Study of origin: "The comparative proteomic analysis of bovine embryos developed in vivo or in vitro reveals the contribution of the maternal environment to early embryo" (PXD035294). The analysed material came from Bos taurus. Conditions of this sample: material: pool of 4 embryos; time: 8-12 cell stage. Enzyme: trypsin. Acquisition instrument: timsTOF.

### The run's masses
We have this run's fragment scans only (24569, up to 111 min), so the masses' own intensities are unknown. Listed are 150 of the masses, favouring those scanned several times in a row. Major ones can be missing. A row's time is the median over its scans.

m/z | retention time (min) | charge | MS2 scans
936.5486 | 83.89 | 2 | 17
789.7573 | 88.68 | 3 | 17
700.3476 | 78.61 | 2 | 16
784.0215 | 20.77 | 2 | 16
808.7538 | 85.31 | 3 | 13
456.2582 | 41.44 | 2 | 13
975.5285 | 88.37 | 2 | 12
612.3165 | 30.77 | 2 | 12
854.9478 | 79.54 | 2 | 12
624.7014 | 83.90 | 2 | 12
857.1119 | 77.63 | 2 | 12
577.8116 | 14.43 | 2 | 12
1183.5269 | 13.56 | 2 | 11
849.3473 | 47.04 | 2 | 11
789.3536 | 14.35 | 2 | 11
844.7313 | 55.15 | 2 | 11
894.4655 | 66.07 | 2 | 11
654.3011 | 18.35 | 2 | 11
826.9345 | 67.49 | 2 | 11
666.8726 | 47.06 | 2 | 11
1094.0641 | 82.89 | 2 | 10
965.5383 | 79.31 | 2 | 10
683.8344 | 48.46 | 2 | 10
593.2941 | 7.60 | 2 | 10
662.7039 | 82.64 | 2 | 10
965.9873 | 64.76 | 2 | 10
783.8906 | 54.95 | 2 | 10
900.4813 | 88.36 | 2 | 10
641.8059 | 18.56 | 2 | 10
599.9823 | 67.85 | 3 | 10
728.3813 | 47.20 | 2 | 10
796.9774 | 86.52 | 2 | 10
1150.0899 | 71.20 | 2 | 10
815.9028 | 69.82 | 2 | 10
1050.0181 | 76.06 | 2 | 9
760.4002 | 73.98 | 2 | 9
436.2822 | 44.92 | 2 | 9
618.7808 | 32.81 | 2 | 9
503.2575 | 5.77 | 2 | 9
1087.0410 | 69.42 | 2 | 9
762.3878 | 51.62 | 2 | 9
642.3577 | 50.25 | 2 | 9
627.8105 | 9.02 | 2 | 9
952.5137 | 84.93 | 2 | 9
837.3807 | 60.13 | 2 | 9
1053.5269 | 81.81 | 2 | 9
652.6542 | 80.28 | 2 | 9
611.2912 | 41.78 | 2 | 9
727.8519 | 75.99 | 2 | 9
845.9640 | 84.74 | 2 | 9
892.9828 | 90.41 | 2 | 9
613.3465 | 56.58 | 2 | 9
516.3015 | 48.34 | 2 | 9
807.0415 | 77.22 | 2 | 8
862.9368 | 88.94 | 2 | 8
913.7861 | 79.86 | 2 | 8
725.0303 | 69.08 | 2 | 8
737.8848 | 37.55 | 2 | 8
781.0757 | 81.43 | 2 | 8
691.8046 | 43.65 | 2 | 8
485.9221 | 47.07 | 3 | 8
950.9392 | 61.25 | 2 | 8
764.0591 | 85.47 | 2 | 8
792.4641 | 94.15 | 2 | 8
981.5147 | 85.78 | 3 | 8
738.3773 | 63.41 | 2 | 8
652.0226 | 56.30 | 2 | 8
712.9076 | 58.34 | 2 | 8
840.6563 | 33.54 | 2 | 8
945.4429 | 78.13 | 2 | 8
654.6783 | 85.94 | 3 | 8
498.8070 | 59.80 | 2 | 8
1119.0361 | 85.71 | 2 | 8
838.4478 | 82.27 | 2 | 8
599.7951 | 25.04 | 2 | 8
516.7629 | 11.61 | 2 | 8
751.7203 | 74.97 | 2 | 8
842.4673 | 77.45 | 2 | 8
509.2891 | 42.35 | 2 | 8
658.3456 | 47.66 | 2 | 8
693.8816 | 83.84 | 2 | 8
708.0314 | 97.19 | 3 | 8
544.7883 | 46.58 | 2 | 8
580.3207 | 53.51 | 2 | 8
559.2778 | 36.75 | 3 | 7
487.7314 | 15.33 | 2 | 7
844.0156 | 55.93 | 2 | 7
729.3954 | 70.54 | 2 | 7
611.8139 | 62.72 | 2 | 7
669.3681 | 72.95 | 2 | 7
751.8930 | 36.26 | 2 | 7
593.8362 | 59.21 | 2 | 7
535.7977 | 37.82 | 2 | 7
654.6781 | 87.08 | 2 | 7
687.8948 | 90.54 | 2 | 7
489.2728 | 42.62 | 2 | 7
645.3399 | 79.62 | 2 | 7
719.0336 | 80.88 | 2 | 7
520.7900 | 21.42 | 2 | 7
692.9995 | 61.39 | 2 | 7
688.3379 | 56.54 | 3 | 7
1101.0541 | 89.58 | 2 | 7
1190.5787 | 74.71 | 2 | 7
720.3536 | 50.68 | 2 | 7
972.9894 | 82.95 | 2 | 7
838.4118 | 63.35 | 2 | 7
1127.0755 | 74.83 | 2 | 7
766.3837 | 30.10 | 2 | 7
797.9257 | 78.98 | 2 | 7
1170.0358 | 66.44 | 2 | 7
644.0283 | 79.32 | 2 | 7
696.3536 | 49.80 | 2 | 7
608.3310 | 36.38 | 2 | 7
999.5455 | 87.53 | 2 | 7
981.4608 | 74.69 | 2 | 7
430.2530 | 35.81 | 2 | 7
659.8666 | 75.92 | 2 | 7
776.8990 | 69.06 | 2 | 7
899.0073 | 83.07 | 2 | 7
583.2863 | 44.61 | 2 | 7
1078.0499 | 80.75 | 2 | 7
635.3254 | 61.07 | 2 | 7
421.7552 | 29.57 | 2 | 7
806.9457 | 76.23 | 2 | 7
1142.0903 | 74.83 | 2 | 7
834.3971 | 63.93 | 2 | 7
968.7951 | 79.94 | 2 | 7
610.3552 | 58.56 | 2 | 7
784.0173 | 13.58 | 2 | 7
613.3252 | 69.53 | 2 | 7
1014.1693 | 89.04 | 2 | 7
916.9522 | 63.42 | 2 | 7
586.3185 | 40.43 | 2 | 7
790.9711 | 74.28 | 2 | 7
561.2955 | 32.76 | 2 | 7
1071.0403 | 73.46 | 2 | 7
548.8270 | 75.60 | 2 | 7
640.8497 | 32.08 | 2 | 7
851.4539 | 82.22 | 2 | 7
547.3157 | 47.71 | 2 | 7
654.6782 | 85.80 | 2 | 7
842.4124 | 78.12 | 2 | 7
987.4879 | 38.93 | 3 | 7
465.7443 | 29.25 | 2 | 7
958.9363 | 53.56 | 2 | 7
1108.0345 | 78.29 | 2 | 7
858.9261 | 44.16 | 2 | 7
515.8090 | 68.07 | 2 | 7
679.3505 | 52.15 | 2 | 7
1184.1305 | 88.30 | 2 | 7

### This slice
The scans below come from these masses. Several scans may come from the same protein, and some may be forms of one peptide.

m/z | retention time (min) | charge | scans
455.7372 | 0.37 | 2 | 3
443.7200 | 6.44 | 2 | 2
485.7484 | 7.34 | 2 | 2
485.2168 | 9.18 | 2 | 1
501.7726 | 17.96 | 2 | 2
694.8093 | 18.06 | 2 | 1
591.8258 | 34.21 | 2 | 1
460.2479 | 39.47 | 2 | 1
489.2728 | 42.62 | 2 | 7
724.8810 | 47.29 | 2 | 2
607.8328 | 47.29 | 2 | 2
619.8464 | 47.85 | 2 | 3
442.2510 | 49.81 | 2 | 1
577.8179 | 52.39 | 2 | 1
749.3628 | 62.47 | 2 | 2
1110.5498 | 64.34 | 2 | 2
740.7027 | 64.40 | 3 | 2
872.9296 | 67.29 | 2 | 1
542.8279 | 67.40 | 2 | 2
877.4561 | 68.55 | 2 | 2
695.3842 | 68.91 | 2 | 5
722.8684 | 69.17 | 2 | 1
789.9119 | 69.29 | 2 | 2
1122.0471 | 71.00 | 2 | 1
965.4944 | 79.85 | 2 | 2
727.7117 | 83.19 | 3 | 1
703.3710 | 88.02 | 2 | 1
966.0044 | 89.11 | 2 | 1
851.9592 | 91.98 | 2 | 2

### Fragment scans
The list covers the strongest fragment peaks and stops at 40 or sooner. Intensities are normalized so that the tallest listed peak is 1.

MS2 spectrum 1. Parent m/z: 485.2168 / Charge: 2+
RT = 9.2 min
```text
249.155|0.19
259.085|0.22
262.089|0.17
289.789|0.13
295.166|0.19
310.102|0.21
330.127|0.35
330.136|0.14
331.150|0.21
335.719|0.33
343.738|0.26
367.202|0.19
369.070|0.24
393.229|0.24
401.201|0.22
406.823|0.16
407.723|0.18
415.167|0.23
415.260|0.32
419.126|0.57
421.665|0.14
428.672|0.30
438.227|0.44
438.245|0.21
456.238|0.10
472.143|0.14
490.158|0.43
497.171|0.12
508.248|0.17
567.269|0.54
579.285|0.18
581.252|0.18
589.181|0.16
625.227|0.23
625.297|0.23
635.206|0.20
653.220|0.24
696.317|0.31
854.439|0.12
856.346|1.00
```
Fragment matches:
  367.202 y3 +YGK
  438.227 y4 +A
  567.269 y5 +E
  696.317 y6 +E
  856.346 y7 +C(cam)
  428.672 y7^2+
  330.127 int(EEA)
  490.158 int(C(cam)EEA)
Possible identities: {"IC(cam)EEAYGK": "99%"}
Source protein: 2-oxoglutarate dehydrogenase-like, mitochondrial (OGDHL, A0A3Q1MWU4)

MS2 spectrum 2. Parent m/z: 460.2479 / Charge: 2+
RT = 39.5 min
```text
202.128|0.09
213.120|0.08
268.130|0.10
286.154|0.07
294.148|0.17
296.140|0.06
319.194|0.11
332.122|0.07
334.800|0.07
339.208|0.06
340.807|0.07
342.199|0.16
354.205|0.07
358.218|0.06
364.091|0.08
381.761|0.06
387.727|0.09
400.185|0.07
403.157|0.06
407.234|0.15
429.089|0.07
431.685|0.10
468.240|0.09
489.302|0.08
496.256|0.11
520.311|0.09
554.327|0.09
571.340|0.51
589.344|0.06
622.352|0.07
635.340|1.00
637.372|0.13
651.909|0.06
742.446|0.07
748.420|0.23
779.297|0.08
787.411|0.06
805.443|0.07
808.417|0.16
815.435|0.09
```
Fragment matches:
  294.148 y2 +M(ox)K
  407.234 y3 +L
  520.311 y4 +L
  635.340 y5 +D
  748.420 y6 +I
  805.443 y7 +G
  400.185 b4
  571.340 y5-64
  268.130 b3-17
  342.199 int(IDL)
Possible identities: {"NGIDLLM(ox)K": "99%"}
Source protein: Actin-related protein 2/3 complex subunit 5-like protein (ARPC5L, Q5E963)

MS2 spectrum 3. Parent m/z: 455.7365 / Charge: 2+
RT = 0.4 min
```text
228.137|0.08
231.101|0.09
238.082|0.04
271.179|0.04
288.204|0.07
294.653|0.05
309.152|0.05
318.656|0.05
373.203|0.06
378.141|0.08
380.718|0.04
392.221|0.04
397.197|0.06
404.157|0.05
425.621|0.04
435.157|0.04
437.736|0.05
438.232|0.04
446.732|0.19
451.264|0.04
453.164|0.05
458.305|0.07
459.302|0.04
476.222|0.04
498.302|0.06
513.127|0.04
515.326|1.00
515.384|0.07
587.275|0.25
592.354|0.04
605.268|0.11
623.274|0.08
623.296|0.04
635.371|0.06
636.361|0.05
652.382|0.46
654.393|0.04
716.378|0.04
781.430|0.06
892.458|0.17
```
Fragment matches:
  288.204 y2 +IR
  458.305 y4 +GL
  515.326 y5 +G
  652.382 y6 +H
  781.430 y7 +E
  453.164 b4
  623.274 b6 +GL
  271.179 y2-17
  498.302 y5-17
  378.141 b3-18
  435.157 b4-18
  605.268 b6-18
  446.732 parent-18^2+
Possible identities: {"EEHGGLIR": "99%"}
Source protein: Splicing factor U2AF subunit (U2AF2, Q24JZ8)

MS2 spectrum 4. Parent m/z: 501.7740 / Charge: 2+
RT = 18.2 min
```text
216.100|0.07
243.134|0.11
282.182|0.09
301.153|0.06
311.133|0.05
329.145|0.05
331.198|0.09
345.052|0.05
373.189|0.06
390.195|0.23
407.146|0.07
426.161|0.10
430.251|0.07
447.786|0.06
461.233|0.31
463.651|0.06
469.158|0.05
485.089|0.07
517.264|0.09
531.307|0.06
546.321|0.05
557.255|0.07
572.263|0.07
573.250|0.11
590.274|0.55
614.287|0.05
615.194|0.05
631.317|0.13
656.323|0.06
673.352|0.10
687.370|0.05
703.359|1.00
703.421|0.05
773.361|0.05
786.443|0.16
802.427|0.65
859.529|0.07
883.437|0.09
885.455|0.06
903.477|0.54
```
Fragment matches:
  390.195 y3 +QDK
  461.233 y4 +A
  590.274 y5 +E
  703.359 y6 +L
  802.427 y7 +V
  903.477 y8 +T
  572.263 y5-18
  573.250 y5-17
  885.455 y8-18
  282.182 b3-18
  243.134 int(LE)
  311.133 int(EAQ-18)
  329.145 int(EAQ)
Possible identities: {"VTVLEAQDK": "99%"}
Source protein: Rho guanine nucleotide exchange factor 37 (ARHGEF37, F1MJ96)

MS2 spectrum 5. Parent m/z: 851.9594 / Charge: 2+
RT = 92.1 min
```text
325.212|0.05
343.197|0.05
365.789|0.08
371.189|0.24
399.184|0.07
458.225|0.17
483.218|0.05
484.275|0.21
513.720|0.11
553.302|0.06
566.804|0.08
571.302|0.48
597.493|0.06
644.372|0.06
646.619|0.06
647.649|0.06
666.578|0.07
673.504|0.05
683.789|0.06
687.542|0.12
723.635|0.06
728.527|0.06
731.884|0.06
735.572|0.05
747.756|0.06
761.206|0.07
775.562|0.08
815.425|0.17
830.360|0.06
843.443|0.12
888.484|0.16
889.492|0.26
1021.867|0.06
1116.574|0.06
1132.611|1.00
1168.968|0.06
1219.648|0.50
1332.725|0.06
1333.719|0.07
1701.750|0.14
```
Fragment matches:
  644.372 y5
  888.484 y7 +PF
  1132.611 y9 +PF
  566.804 y9^2+
  1219.648 y10 +S
  1332.725 y11 +I
  371.189 b3 +LEQ
  484.275 b4 +I
  571.302 b5 +S
  815.425 b7 +PF
  553.302 b5-18
  343.197 a3
  843.443 parent-17^2+
  458.225 int(EQIS)
  1333.719 y11 iso1
Possible identities: {"LEQISPFPFDLIQR": "90%"}
Source protein: 2-oxoglutarate dehydrogenase-like, mitochondrial (OGDHL, A0A3Q1MWU4)

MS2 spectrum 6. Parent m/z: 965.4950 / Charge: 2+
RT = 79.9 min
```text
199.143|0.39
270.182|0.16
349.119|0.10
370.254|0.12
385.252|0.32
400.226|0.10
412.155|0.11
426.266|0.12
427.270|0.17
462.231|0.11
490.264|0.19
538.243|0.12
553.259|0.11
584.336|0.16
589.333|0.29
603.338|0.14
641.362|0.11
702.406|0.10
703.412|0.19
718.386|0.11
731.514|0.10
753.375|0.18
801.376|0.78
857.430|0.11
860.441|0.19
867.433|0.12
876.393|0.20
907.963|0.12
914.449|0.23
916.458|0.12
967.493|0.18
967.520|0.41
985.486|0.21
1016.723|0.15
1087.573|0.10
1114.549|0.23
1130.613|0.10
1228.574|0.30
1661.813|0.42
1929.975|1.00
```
Fragment matches:
  385.252 y3 +PLR
  801.376 y7
  914.449 y8 +I
  985.486 y9 +A
  1114.549 y10 +E
  1228.574 y11 +N
  199.143 b2 +VV
  270.182 b3 +A
  426.266 b5 +VG
  589.333 b6 +Y
  702.406 b7 +I
  967.493 y9-18
  857.430 y16-18^2+
  1929.975 parent
Possible identities: {"VVAVGYINEAIDEGDPLR": "99%"}
Source protein: IQ motif containing GTPase activating protein 2 (IQGAP2, A0AAA9TH36)

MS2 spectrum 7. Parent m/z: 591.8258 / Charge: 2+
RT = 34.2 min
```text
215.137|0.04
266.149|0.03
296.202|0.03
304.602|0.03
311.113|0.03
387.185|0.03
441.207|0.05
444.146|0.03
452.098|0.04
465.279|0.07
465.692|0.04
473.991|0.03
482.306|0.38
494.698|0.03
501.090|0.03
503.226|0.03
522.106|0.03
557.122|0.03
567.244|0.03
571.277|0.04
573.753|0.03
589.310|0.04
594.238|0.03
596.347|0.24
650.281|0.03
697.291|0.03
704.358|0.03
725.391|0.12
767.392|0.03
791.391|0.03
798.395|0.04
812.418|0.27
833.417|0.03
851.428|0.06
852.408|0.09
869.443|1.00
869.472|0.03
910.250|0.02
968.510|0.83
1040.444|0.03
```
Fragment matches:
  482.306 y4
  596.347 y5 +N
  725.391 y6 +E
  812.418 y7 +S
  869.443 y8 +G
  968.510 y9 +V
  215.137 b2 +TL
  798.395 b8
  465.279 y4-17
  851.428 y8-18
  852.408 y8-17
Possible identities: {"TLVGSENPPLR": "99%"}
Source protein: IQ motif containing GTPase activating protein 2 (IQGAP2, A0AAA9TH36)

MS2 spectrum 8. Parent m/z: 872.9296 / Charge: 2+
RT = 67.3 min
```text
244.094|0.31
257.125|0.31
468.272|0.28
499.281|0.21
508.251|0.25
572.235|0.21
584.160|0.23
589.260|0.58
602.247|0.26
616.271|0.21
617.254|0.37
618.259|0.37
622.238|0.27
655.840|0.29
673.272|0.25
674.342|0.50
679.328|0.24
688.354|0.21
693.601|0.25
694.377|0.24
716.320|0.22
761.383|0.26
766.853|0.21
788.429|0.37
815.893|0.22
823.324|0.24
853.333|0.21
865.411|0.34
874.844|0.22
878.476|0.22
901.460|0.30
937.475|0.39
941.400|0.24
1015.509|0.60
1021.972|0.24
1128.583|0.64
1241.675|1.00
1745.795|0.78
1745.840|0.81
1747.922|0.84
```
Fragment matches:
  674.342 y6
  901.460 y8 +NI
  1015.509 y9 +N
  508.251 y9^2+
  1128.583 y10 +L
  1241.675 y11 +I
  815.893 y14^2+ +EME
  244.094 b3 +GGE
  617.254 b6 +MEI
  941.400 b9-17
  589.260 a6
Possible identities: {"GGEMEILNNIDNQGIK": "90%"}
Source protein: IQ motif containing GTPase activating protein 2 (IQGAP2, A0AAA9TH36)

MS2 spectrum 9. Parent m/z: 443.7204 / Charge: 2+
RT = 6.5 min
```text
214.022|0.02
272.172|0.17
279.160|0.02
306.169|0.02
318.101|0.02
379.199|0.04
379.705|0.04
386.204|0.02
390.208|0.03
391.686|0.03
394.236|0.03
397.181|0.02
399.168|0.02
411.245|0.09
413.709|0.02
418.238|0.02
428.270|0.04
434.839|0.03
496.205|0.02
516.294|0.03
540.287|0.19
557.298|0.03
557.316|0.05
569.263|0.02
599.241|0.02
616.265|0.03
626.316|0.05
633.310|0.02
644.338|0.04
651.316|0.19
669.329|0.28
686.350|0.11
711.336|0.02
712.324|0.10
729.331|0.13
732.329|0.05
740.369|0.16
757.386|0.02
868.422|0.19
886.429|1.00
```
Fragment matches:
  272.172 y2 +PR
  428.270 y3 +R
  557.316 y4 +E
  279.160 y4^2+
  757.386 y6 +EA
  379.199 y6^2+
  712.324 b6
  411.245 y3-17
  540.287 y4-17
  306.169 y5-17^2+
  740.369 y6-17
  886.429 parent
Possible identities: {"EEAERPR": "85%", "EAEERPR": "15%"}
Source protein: Dedicator of cytokinesis 3 (DOCK3, E1B7E2)

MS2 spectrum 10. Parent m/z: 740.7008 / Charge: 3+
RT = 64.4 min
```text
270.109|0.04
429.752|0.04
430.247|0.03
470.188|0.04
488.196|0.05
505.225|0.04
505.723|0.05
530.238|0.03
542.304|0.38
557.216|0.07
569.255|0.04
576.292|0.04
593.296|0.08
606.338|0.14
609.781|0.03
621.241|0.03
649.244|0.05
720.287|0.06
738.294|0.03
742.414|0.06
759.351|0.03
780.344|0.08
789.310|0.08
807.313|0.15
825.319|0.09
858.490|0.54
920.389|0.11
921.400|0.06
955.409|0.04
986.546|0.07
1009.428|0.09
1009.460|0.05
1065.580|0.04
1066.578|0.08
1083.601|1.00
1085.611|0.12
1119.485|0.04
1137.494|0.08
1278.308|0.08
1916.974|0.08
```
Fragment matches:
  858.490 y8
  429.752 y8^2+
  986.546 y9 +Q
  1083.601 y10 +P
  542.304 y10^2+
  606.338 y11^2+ +Q
  488.196 b5
  738.294 b7 +SY
  825.319 b8 +S
  1009.460 b10 +LA
  1137.494 b11 +Q
  1065.580 y10-18
  1066.578 y10-17
  270.109 b3-18
  470.188 b5-18
  557.216 b6-18
  720.287 b7-18
  807.313 b8-18
  920.389 b9-18
  1119.485 b11-18
  921.400 b9-18 iso1
Possible identities: {"ASEEASYSLAQPQPLSVVSEK": "90%"}
Source protein: 2-oxoglutarate dehydrogenase-like, mitochondrial (OGDHL, A0A3Q1MWU4)

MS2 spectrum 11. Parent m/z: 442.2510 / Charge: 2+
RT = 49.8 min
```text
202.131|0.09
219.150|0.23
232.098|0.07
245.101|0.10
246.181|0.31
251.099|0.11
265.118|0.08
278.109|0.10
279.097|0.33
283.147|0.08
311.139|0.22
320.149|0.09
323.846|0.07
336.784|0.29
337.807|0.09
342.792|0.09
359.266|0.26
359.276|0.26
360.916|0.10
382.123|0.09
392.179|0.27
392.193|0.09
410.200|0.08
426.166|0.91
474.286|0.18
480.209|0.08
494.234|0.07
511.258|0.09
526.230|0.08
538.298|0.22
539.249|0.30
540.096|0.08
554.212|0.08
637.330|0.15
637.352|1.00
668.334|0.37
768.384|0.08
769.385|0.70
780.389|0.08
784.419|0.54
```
Fragment matches:
  246.181 y2 +VK
  359.266 y3 +L
  474.286 y4 +D
  637.352 y5 +Y
  784.419 y6 +F
  410.200 b3 +VFY
  392.193 b3-18
  219.150 a2
  392.179 int(YDL)
  426.166 int(FYD)
  539.249 int(FYDL)
Possible identities: {"VFYDLVK": "99%"}
Source protein: 2-oxoglutarate dehydrogenase-like, mitochondrial (OGDHL, A0A3Q1MWU4)

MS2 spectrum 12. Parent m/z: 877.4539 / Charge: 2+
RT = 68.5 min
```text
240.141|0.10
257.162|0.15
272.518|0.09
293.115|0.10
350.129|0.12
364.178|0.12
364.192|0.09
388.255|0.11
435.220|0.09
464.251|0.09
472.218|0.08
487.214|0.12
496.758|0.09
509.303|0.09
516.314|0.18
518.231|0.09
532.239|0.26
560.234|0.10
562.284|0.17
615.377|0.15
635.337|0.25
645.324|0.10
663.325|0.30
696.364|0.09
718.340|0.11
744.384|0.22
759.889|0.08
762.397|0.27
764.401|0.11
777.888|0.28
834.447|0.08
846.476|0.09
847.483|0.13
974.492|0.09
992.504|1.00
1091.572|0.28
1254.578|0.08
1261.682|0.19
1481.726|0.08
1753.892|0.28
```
Fragment matches:
  388.255 y3 +IQK
  516.314 y4 +Q
  615.377 y5 +V
  992.504 y8 +M(ox)TE
  496.758 y8^2+
  1091.572 y9 +V
  1261.682 y11 +GL
  364.192 b3 +SLY
  663.325 b6 +EGL
  762.397 b7 +V
  257.162 y2-18
  974.492 y8-18
  532.239 b5-18
  645.324 b6-18
  744.384 b7-18
  635.337 a6
  1753.892 parent
Possible identities: {"SLYEGLVM(ox)TEVQIQK": "99%"}
Source protein: GrpE protein homolog 1, mitochondrial (GRPEL1, Q3SZC1)

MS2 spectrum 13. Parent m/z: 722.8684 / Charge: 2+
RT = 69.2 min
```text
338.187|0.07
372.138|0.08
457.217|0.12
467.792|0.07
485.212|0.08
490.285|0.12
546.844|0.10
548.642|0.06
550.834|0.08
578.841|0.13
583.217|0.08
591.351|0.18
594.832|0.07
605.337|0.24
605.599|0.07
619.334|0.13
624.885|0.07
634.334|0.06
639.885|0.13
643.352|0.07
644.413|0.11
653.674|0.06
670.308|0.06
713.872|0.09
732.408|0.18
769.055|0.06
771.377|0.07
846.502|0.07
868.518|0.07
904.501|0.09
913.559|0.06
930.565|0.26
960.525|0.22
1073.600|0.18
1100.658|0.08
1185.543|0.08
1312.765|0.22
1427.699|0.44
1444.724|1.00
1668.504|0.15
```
Fragment matches:
  490.285 y4
  619.334 y5 +E
  732.408 y6 +I
  960.525 y8 +DL
  1073.600 y9 +L
  372.138 b3 +C(cam)PN
  485.212 b4 +L
  1185.543 b10
  634.334 y11-17^2+
  583.217 b5-17
  713.872 parent-18^2+
  1444.724 parent
Possible identities: {"C(cam)PNLDLIETEIK": "99%"}
Source protein: RAB3 GTPase activating non-catalytic protein subunit 2 (RAB3GAP2, A0AAA9T768)

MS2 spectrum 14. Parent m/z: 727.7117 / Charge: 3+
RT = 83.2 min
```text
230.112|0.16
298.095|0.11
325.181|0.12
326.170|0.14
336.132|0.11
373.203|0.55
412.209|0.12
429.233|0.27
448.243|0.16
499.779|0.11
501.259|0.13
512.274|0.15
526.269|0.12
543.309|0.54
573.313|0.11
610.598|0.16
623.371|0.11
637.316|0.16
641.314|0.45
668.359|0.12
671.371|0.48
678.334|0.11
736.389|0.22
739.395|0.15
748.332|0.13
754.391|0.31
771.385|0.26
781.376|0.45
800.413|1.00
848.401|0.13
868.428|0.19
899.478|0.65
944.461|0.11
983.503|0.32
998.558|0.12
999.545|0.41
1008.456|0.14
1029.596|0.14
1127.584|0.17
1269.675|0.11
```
Fragment matches:
  373.203 y3 +PEK
  543.309 y5 +GL
  671.371 y6 +Q
  800.413 y7 +E
  899.478 y8 +V
  998.558 y9 +V
  499.779 y9^2+
  1127.584 y10 +E
  1269.675 y12 +AA
  512.274 b5
  641.314 b6 +E
  754.391 b7 +L
  983.503 b10 +SAA
  736.389 b7-18
  230.112 int(SAA)
  326.170 int(EPV)
  429.233 int(VELS)
Possible identities: {"VSEPVELSAAAEVVEQGLPEK": "99%"}
Source protein: Eukaryotic translation initiation factor 5B (EIF5B, A0AAA9TJ63)

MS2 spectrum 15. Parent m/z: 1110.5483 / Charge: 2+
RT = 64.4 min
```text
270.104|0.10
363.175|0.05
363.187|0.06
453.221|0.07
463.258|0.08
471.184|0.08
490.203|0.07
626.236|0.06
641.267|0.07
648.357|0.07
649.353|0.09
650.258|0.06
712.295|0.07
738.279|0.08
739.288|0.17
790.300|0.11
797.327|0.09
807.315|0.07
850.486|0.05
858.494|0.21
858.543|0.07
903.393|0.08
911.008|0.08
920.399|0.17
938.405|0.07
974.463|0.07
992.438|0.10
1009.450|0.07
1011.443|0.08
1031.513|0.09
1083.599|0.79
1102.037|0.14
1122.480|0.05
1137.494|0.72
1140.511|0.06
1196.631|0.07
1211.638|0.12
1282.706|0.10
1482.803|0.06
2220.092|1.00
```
Same neutral mass as scan 10, at another charge and at about the same time. Shared peaks include that scan's b10, b11, y8 and y10.
Fragment matches:
  363.187 y3 +SEK
  648.357 y6 +SVV
  858.494 y8 +PL
  1083.599 y10 +PQ
  1282.706 y12 +AQ
  1482.803 y14 +SL
  1031.513 y19^2+
  938.405 b9
  1009.450 b10 +A
  1137.494 b11 +Q
  270.104 b3-18
  807.315 b8-18
  920.399 b9-18
  1102.037 parent-17^2+
  2220.092 parent
Possible identities: {"ASEEASYSLAQPQPLSVVSEK": "90%"}
Source protein: 2-oxoglutarate dehydrogenase-like, mitochondrial (OGDHL, A0A3Q1MWU4)

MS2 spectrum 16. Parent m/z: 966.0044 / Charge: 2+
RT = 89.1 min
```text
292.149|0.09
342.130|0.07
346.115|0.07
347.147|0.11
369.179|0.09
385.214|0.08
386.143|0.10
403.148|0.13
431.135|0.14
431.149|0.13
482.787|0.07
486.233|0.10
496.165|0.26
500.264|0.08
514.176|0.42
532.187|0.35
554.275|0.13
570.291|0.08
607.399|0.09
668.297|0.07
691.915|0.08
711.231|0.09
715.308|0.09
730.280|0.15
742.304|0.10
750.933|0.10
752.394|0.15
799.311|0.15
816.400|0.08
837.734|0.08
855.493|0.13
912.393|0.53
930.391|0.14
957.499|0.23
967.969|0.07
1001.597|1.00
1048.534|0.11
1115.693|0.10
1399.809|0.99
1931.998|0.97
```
Fragment matches:
  1001.597 y9
  1399.809 y13
  750.933 y14^2+ +T
  431.135 b4
  532.187 b5 +T
  730.280 b7 +PT
  930.391 b9 +SI
  514.176 b5-18
  799.311 b8-18
  912.393 b9-18
  957.499 parent-17^2+
Possible identities: {"EGDETPTSIPADIVFVIK": "60%"}
Source protein: DnaJ homolog subfamily B member 4 (DNAJB4, Q2KIT4), if the peptide is right

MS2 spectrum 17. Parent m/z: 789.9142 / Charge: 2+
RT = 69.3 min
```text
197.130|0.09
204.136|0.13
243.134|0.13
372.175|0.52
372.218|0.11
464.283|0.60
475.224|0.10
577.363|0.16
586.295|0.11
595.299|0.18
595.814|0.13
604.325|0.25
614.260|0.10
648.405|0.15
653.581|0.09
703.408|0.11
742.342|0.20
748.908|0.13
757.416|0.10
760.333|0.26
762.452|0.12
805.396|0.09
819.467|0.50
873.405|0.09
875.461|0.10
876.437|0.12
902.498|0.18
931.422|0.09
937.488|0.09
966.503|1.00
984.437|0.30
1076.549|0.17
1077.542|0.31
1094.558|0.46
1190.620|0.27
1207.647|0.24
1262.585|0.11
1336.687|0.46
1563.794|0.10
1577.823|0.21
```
Fragment matches:
  204.136 y2 +GK
  464.283 y4 +FI
  577.363 y5 +L
  648.405 y6 +A
  762.452 y7 +N
  819.467 y8 +G
  966.503 y9 +M(ox)
  1094.558 y10 +Q
  1207.647 y11 +L
  604.325 y11^2+
  1336.687 y12 +E
  243.134 b2 +EL
  372.175 b3 +E
  931.422 b8
  1262.585 b11 +ALF
  1077.542 y10-17
  1190.620 y11-17
  595.814 y11-17^2+
  595.299 b5-18
  742.342 b6-18
  984.437 b9-18
Possible identities: {"ELELQM(ox)GNALFIGK": "99%"}
Source protein: Thyroxine-binding globulin (SERPINA7, Q9TT36)

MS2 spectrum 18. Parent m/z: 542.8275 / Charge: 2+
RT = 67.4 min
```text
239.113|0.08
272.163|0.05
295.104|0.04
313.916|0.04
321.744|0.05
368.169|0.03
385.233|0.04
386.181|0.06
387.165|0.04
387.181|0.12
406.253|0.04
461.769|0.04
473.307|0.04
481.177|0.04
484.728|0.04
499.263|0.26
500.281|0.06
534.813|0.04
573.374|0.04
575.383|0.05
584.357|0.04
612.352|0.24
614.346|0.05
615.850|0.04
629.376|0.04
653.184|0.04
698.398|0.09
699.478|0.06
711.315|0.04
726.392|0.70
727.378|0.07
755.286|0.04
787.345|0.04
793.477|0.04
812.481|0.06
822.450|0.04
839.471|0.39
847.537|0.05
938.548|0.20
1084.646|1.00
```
Fragment matches:
  699.478 y5
  239.113 b2 +HT
  386.181 b3 +F
  698.398 b5 +RR
  368.169 b3-18
  1084.646 parent
Possible identities: {"HTFRRIVR": "90%"}
Source protein: Adenosine receptor A2 (ADORA2A, E1BKU0)

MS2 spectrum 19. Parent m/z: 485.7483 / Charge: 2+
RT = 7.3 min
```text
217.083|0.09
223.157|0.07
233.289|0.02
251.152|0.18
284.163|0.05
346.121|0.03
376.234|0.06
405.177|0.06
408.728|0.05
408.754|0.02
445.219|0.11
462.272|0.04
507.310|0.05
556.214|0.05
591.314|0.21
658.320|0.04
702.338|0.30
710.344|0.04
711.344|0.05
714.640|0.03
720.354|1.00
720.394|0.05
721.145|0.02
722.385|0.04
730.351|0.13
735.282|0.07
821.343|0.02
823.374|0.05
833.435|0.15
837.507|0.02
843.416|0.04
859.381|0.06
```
Fragment matches:
  462.272 y4
  591.314 y5 +E
  720.354 y6 +E
  833.435 y7 +L
  251.152 b2 +HL
  702.338 y6-18
  223.157 a2
  217.083 int(ES)
Possible identities: {"HLEESISR": "99%"}
Source protein: Paralemmin-1 (PALM, F1N3Q4)

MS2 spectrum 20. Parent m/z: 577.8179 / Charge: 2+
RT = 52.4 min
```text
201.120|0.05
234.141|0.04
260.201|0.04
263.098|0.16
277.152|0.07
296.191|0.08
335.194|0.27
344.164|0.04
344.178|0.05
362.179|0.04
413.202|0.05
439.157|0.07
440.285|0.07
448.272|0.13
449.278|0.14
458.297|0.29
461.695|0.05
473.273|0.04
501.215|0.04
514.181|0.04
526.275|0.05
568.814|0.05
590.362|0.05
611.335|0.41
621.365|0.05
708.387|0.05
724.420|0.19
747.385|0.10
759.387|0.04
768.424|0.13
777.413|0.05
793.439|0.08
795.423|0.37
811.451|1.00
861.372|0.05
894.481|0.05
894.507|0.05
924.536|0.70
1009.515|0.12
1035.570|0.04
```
Fragment matches:
  234.141 y2 +SK
  335.194 y3 +T
  448.272 y4 +L
  611.335 y5 +Y
  724.420 y6 +L
  811.451 y7 +S
  924.536 y8 +I
  344.178 b3 +TEI
  793.439 y7-18
  1035.570 y9-18
  413.202 b4-18
  526.275 b5-18
  568.814 parent-18^2+
  201.120 int(IS)
  277.152 int(LY)
Possible identities: {"TEISLYLTSK": "99%"}
Source protein: IQ motif containing GTPase activating protein 2 (IQGAP2, A0AAA9TH36)
Probable second peptide in the scan: FDVSSYPTLK/2 at m/z 578.80, with b2 263.098, y4 458.297, y6 708.387, y7 795.423, y8 894.481, y9 1009.515

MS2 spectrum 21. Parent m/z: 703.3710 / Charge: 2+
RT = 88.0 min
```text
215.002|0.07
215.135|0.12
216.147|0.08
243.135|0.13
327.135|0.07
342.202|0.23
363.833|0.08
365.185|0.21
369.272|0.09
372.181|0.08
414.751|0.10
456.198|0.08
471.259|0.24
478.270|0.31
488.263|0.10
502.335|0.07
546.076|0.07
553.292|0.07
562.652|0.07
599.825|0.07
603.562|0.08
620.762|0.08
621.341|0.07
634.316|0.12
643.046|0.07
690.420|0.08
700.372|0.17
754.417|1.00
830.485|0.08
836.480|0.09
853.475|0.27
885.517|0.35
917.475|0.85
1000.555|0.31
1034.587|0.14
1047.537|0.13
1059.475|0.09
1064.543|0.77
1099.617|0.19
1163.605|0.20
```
Fragment matches:
  365.185 y3 +M(ox)AK
  478.270 y4 +I
  754.417 y6 +YL
  917.475 y7 +Y
  1064.543 y8 +F
  1163.605 y9 +V
  243.135 b2 +EL
  342.202 b3 +V
  690.420 y6-64
  853.475 y7-64
  1000.555 y8-64
  1047.537 y8-17
  1099.617 y9-64
  471.259 b4-18
  634.316 b5-18
  215.135 a2
  327.135 int(YY)
Possible identities: {"ELVFYYLIM(ox)AK": "99%"}
Source protein: Alpha-2-macroglobulin (A2M, Q7SIH1)

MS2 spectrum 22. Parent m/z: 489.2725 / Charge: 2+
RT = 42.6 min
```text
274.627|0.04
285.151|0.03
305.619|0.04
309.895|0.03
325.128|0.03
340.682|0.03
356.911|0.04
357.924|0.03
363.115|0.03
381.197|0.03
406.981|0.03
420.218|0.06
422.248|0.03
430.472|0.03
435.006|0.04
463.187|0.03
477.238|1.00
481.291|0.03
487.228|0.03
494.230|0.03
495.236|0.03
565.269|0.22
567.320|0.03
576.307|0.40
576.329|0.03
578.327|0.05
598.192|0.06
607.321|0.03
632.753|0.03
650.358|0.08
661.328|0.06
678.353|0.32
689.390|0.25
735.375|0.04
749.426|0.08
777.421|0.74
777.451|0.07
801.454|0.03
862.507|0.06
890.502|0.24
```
Fragment matches:
  565.269 y5
  678.353 y6 +L
  777.421 y7 +V
  890.502 y8 +I
  274.627 y5-17^2+
  661.328 y6-17
Possible identities: {"SIVLDMATK": "90%"}
Source protein: Bromodomain and WD repeat-containing protein 3 (BRWD3, A0AAA9S7U5)

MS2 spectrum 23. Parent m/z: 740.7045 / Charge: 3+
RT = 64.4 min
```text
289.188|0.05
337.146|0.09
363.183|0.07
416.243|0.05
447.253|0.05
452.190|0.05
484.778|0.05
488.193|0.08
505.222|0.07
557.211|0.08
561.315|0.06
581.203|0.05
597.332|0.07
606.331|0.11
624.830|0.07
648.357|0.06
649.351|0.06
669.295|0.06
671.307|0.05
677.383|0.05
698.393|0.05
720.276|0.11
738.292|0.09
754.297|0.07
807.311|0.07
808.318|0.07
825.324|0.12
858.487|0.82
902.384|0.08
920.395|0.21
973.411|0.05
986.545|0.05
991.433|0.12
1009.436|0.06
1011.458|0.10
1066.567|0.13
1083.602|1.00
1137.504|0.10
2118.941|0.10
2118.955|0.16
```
The same neutral mass as scan 15, in a different charge state and at about the same time. Shared peaks include scan 15's b10, b11, y3, y6, y8 and y10.
Fragment matches:
  363.183 y3 +SEK
  561.315 y5 +VV
  648.357 y6 +S
  858.487 y8 +PL
  986.545 y9 +Q
  1083.602 y10 +P
  606.331 y11^2+ +Q
  698.393 y13^2+ +LA
  488.193 b5
  738.292 b7 +SY
  825.324 b8 +S
  1009.436 b10 +LA
  1137.504 b11 +Q
  484.778 y9-18^2+
  1066.567 y10-17
  597.332 y11-18^2+
  557.211 b6-18
  720.276 b7-18
  807.311 b8-18
  920.395 b9-18
  991.433 b10-18
  808.318 b8-18 iso1
Possible identities: {"ASEEASYSLAQPQPLSVVSEK": "99%"}
Source protein: 2-oxoglutarate dehydrogenase-like, mitochondrial (OGDHL, A0A3Q1MWU4)

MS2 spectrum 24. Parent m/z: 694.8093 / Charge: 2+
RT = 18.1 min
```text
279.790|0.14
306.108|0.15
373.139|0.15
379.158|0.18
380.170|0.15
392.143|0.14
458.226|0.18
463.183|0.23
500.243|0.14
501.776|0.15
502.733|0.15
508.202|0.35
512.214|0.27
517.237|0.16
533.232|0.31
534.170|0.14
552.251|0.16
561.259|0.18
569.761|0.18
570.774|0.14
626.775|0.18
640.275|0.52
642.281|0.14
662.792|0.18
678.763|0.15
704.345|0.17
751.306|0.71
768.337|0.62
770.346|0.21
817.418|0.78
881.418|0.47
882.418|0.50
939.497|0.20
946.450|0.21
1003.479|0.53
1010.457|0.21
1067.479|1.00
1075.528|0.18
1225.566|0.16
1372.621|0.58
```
Fragment matches:
  512.214 y4
  640.275 y5 +Q
  768.337 y6 +Q
  881.418 y7 +L
  1010.457 y8 +E
  1067.479 y9 +G
  569.761 y10^2+ +A
  379.158 b4
  508.202 b5 +E
  751.306 y6-17
  817.418 y7-64
  1003.479 y9-64
  517.237 int(LQQM(ox))
  882.418 y7 iso1
Possible identities: {"YSAGELQQM(ox)M(ox)AK": "99%"}
Source protein: Carnitine O-palmitoyltransferase 2, mitochondrial (CPT2, Q2KJB7)

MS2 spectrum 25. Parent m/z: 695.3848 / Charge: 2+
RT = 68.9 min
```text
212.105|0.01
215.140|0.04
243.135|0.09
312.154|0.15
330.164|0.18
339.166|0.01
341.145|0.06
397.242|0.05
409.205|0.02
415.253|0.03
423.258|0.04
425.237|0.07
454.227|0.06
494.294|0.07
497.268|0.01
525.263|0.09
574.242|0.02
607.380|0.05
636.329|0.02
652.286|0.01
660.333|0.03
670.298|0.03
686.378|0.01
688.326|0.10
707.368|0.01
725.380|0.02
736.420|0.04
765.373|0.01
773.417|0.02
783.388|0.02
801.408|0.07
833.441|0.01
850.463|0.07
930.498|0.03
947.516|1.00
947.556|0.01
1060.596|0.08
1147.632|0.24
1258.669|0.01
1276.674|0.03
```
Fragment matches:
  423.258 y3 +YLK
  494.294 y4 +A
  607.380 y5 +I
  736.420 y6 +E
  850.463 y7 +N
  947.516 y8 +P
  1060.596 y9 +L
  1147.632 y10 +S
  1276.674 y11 +E
  243.135 b2 +LE
  330.164 b3 +S
  783.388 b7
  833.441 y7-17
  930.498 y8-17
  1258.669 y11-18
  312.154 b3-18
  425.237 b4-18
  636.329 b6-18
  765.373 b7-18
  215.140 a2
  686.378 parent-18^2+
  341.145 int(PNE)
  454.227 int(LPNE)
  525.263 int(PNEIA)
  688.326 int(PNEIAY)
Possible identities: {"LESLPNEIAYLK": "99%"}
Source protein: Leucine-rich repeat protein SHOC-2 (SHOC2, A6QLV3)

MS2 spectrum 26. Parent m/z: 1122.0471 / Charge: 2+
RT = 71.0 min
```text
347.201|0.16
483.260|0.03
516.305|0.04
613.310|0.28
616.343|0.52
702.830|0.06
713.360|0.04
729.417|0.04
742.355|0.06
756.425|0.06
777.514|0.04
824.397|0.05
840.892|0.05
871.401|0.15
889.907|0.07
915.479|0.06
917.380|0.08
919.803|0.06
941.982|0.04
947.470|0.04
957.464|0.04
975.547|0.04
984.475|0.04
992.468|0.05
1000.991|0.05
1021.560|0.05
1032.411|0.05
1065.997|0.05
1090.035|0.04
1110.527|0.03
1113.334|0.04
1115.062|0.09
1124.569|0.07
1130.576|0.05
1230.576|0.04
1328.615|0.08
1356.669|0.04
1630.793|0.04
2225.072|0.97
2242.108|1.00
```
Fragment matches:
  347.201 y3 +TAR
  616.343 y6 +PTA
  729.417 y7 +L
  915.479 y9 +DA
  1130.576 y11 +NT
  1630.793 y15
  1000.991 y18^2+ +QEI
  613.310 b5
  742.355 b6 +E
  871.401 b7 +E
  984.475 b8 +L
  1328.615 b11 +ENT
  992.468 y18-17^2+
Possible identities: {"LEQEIEELENTDALPTATAR": "99%"}
Source protein: Paralemmin-1 (PALM, F1N3Q4)

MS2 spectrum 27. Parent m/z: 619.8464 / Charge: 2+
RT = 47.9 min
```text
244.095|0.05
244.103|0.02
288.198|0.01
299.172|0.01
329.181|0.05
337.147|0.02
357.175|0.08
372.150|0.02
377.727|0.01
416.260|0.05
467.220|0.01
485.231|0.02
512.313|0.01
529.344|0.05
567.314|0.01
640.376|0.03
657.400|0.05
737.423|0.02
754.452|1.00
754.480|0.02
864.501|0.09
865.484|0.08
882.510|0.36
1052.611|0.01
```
Fragment matches:
  288.198 y2 +IR
  416.260 y3 +Q
  529.344 y4 +L
  657.400 y5 +Q
  754.452 y6 +P
  377.727 y6^2+
  882.510 y7 +Q
  1052.611 y9 +GI
  244.095 b3 +DAG
  357.175 b4 +I
  485.231 b5 +Q
  512.313 y4-17
  640.376 y5-17
  737.423 y6-17
  865.484 y7-17
  467.220 b5-18
  329.181 a4
  299.172 int(GIQ)
Possible identities: {"DAGIQPQLQIR": "99%"}
Source protein: Hypoxia up-regulated protein 1 (HYOU1, A0A3Q1MJM1)

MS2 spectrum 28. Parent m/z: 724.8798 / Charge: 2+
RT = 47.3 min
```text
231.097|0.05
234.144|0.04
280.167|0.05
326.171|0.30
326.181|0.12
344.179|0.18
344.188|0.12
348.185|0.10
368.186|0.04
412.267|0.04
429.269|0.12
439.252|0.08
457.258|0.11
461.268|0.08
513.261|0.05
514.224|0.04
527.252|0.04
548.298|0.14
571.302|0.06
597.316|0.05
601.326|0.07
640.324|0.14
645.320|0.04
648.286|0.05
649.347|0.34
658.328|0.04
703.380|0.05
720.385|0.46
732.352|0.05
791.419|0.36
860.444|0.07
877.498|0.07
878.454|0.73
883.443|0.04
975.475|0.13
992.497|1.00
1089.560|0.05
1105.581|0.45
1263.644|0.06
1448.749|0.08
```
Fragment matches:
  234.144 y2 +SK
  348.185 y3 +N
  461.268 y4 +L
  548.298 y5 +S
  649.347 y6 +T
  720.385 y7 +A
  791.419 y8 +A
  878.454 y9 +S
  992.497 y10 +N
  1105.581 y11 +L
  231.097 b2 +ET
  344.179 b3 +L
  457.258 b4 +L
  571.302 b5 +N
  658.328 b6 +S
  860.444 y9-18
  975.475 y10-17
  601.326 y12-17^2+
  326.171 b3-18
  439.252 b4-18
  640.324 b6-18
  883.443 b9-18
  429.269 a4
  1448.749 parent
Possible identities: {"ETLLNSAATSLNSK": "99%"}
Source protein: T-complex protein 1 subunit delta (CCT4, Q2T9X2)

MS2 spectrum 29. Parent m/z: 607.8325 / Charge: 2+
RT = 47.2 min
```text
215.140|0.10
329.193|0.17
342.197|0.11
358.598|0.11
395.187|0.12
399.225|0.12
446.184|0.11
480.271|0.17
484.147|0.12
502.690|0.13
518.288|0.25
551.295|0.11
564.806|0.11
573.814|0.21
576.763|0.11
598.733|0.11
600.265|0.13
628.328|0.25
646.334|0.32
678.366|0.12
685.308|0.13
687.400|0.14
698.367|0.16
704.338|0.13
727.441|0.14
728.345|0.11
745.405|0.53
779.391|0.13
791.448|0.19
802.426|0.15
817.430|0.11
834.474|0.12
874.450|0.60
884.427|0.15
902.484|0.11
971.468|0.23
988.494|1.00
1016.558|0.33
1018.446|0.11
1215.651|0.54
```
Fragment matches:
  518.288 y4
  646.334 y5 +Q
  745.405 y6 +V
  874.450 y7 +E
  988.494 y8 +N
  551.295 y9^2+ +L
  628.328 y5-18
  971.468 y8-17
Possible identities: {"LLNEVQELEK": "99%"}
Source protein: DNA repair protein XRCC4 (XRCC4, A0AAA9T4X6)

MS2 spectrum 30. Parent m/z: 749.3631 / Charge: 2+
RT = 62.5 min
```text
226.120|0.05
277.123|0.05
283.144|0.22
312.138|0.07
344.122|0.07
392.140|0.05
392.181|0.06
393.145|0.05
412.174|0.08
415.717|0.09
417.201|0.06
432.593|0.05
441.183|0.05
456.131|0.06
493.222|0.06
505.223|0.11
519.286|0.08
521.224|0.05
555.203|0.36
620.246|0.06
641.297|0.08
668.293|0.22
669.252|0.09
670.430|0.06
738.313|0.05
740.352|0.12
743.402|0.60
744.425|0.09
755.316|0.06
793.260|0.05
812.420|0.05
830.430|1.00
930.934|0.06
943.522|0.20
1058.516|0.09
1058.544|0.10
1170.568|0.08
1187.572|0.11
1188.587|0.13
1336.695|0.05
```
Fragment matches:
  743.402 y6
  830.430 y7 +S
  415.717 y7^2+
  943.522 y8 +I
  1058.544 y9 +D
  1187.572 y10 +E
  555.203 b4
  668.293 b5 +I
  755.316 b6 +S
  812.420 y7-18
  1170.568 y10-17
  283.144 a2
  740.352 parent-18^2+
  392.140 int(FED)
  505.223 int(FEDI)
Possible identities: {"YFEDISPQELTR": "90%"}
Source protein: Lactosylceramide 4-alpha-galactosyltransferase (A4GALT, A0AAA9TPT9)

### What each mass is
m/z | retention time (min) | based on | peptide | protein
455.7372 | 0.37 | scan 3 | EEHGGLIR | U2AF2
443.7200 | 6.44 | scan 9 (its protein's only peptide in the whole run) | EEAERPR | DOCK3 (rests on one peptide)
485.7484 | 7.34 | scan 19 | HLEESISR | PALM
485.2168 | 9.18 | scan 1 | IC(cam)EEAYGK | OGDHL
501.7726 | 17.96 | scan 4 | VTVLEAQDK | ARHGEF37
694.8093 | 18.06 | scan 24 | YSAGELQQM(ox)M(ox)AK | CPT2
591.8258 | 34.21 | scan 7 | TLVGSENPPLR | IQGAP2
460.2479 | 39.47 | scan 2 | NGIDLLM(ox)K | ARPC5L
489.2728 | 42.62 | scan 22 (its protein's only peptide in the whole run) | SIVLDMATK | BRWD3 (rests on one peptide)
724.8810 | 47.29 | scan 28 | ETLLNSAATSLNSK | CCT4
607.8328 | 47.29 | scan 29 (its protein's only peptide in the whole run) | LLNEVQELEK | XRCC4 (rests on one peptide)
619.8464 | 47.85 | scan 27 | DAGIQPQLQIR | HYOU1
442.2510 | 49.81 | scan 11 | VFYDLVK | OGDHL
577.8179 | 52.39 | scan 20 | TEISLYLTSK | IQGAP2
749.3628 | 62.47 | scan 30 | YFEDISPQELTR | A4GALT
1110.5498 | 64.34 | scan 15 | ASEEASYSLAQPQPLSVVSEK | OGDHL
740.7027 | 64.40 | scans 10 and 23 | ASEEASYSLAQPQPLSVVSEK | OGDHL
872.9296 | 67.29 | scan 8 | GGEMEILNNIDNQGIK | IQGAP2
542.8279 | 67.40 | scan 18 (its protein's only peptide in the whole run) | HTFRRIVR | ADORA2A (rests on one peptide)
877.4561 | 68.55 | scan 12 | SLYEGLVM(ox)TEVQIQK | GRPEL1
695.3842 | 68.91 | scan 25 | LESLPNEIAYLK | SHOC2
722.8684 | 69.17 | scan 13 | C(cam)PNLDLIETEIK | RAB3GAP2
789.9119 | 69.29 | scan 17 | ELELQM(ox)GNALFIGK | SERPINA7
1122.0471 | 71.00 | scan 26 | LEQEIEELENTDALPTATAR | PALM
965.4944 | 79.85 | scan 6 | VVAVGYINEAIDEGDPLR | IQGAP2
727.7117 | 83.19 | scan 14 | VSEPVELSAAAEVVEQGLPEK | EIF5B
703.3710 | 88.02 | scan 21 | ELVFYYLIM(ox)AK | A2M
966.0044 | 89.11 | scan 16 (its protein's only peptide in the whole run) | EGDETPTSIPADIVFVIK (uncertain) | DNAJB4, if the peptide is right (rests on one peptide)
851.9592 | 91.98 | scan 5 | LEQISPFPFDLIQR | OGDHL

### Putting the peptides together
- Scans 1, 5, 10, 11, 15 and 23: 4 peptides of 2-oxoglutarate dehydrogenase-like, mitochondrial (OGDHL, A0A3Q1MWU4). These scans cover residues 218-238, 693-700, 1035-1041 and 1057-1070 of its 1151 residues.
- Scans 6, 7, 8 and 20: 4 peptides of IQ motif containing GTPase activating protein 2 (IQGAP2, A0AAA9TH36). These scans cover residues 454-471, 772-782, 857-872 and 1276-1285 of its 1575 residues.
- Scans 19 and 26: 2 peptides of Paralemmin-1 (PALM, F1N3Q4). These scans cover residues 83-110 of its 388 residues.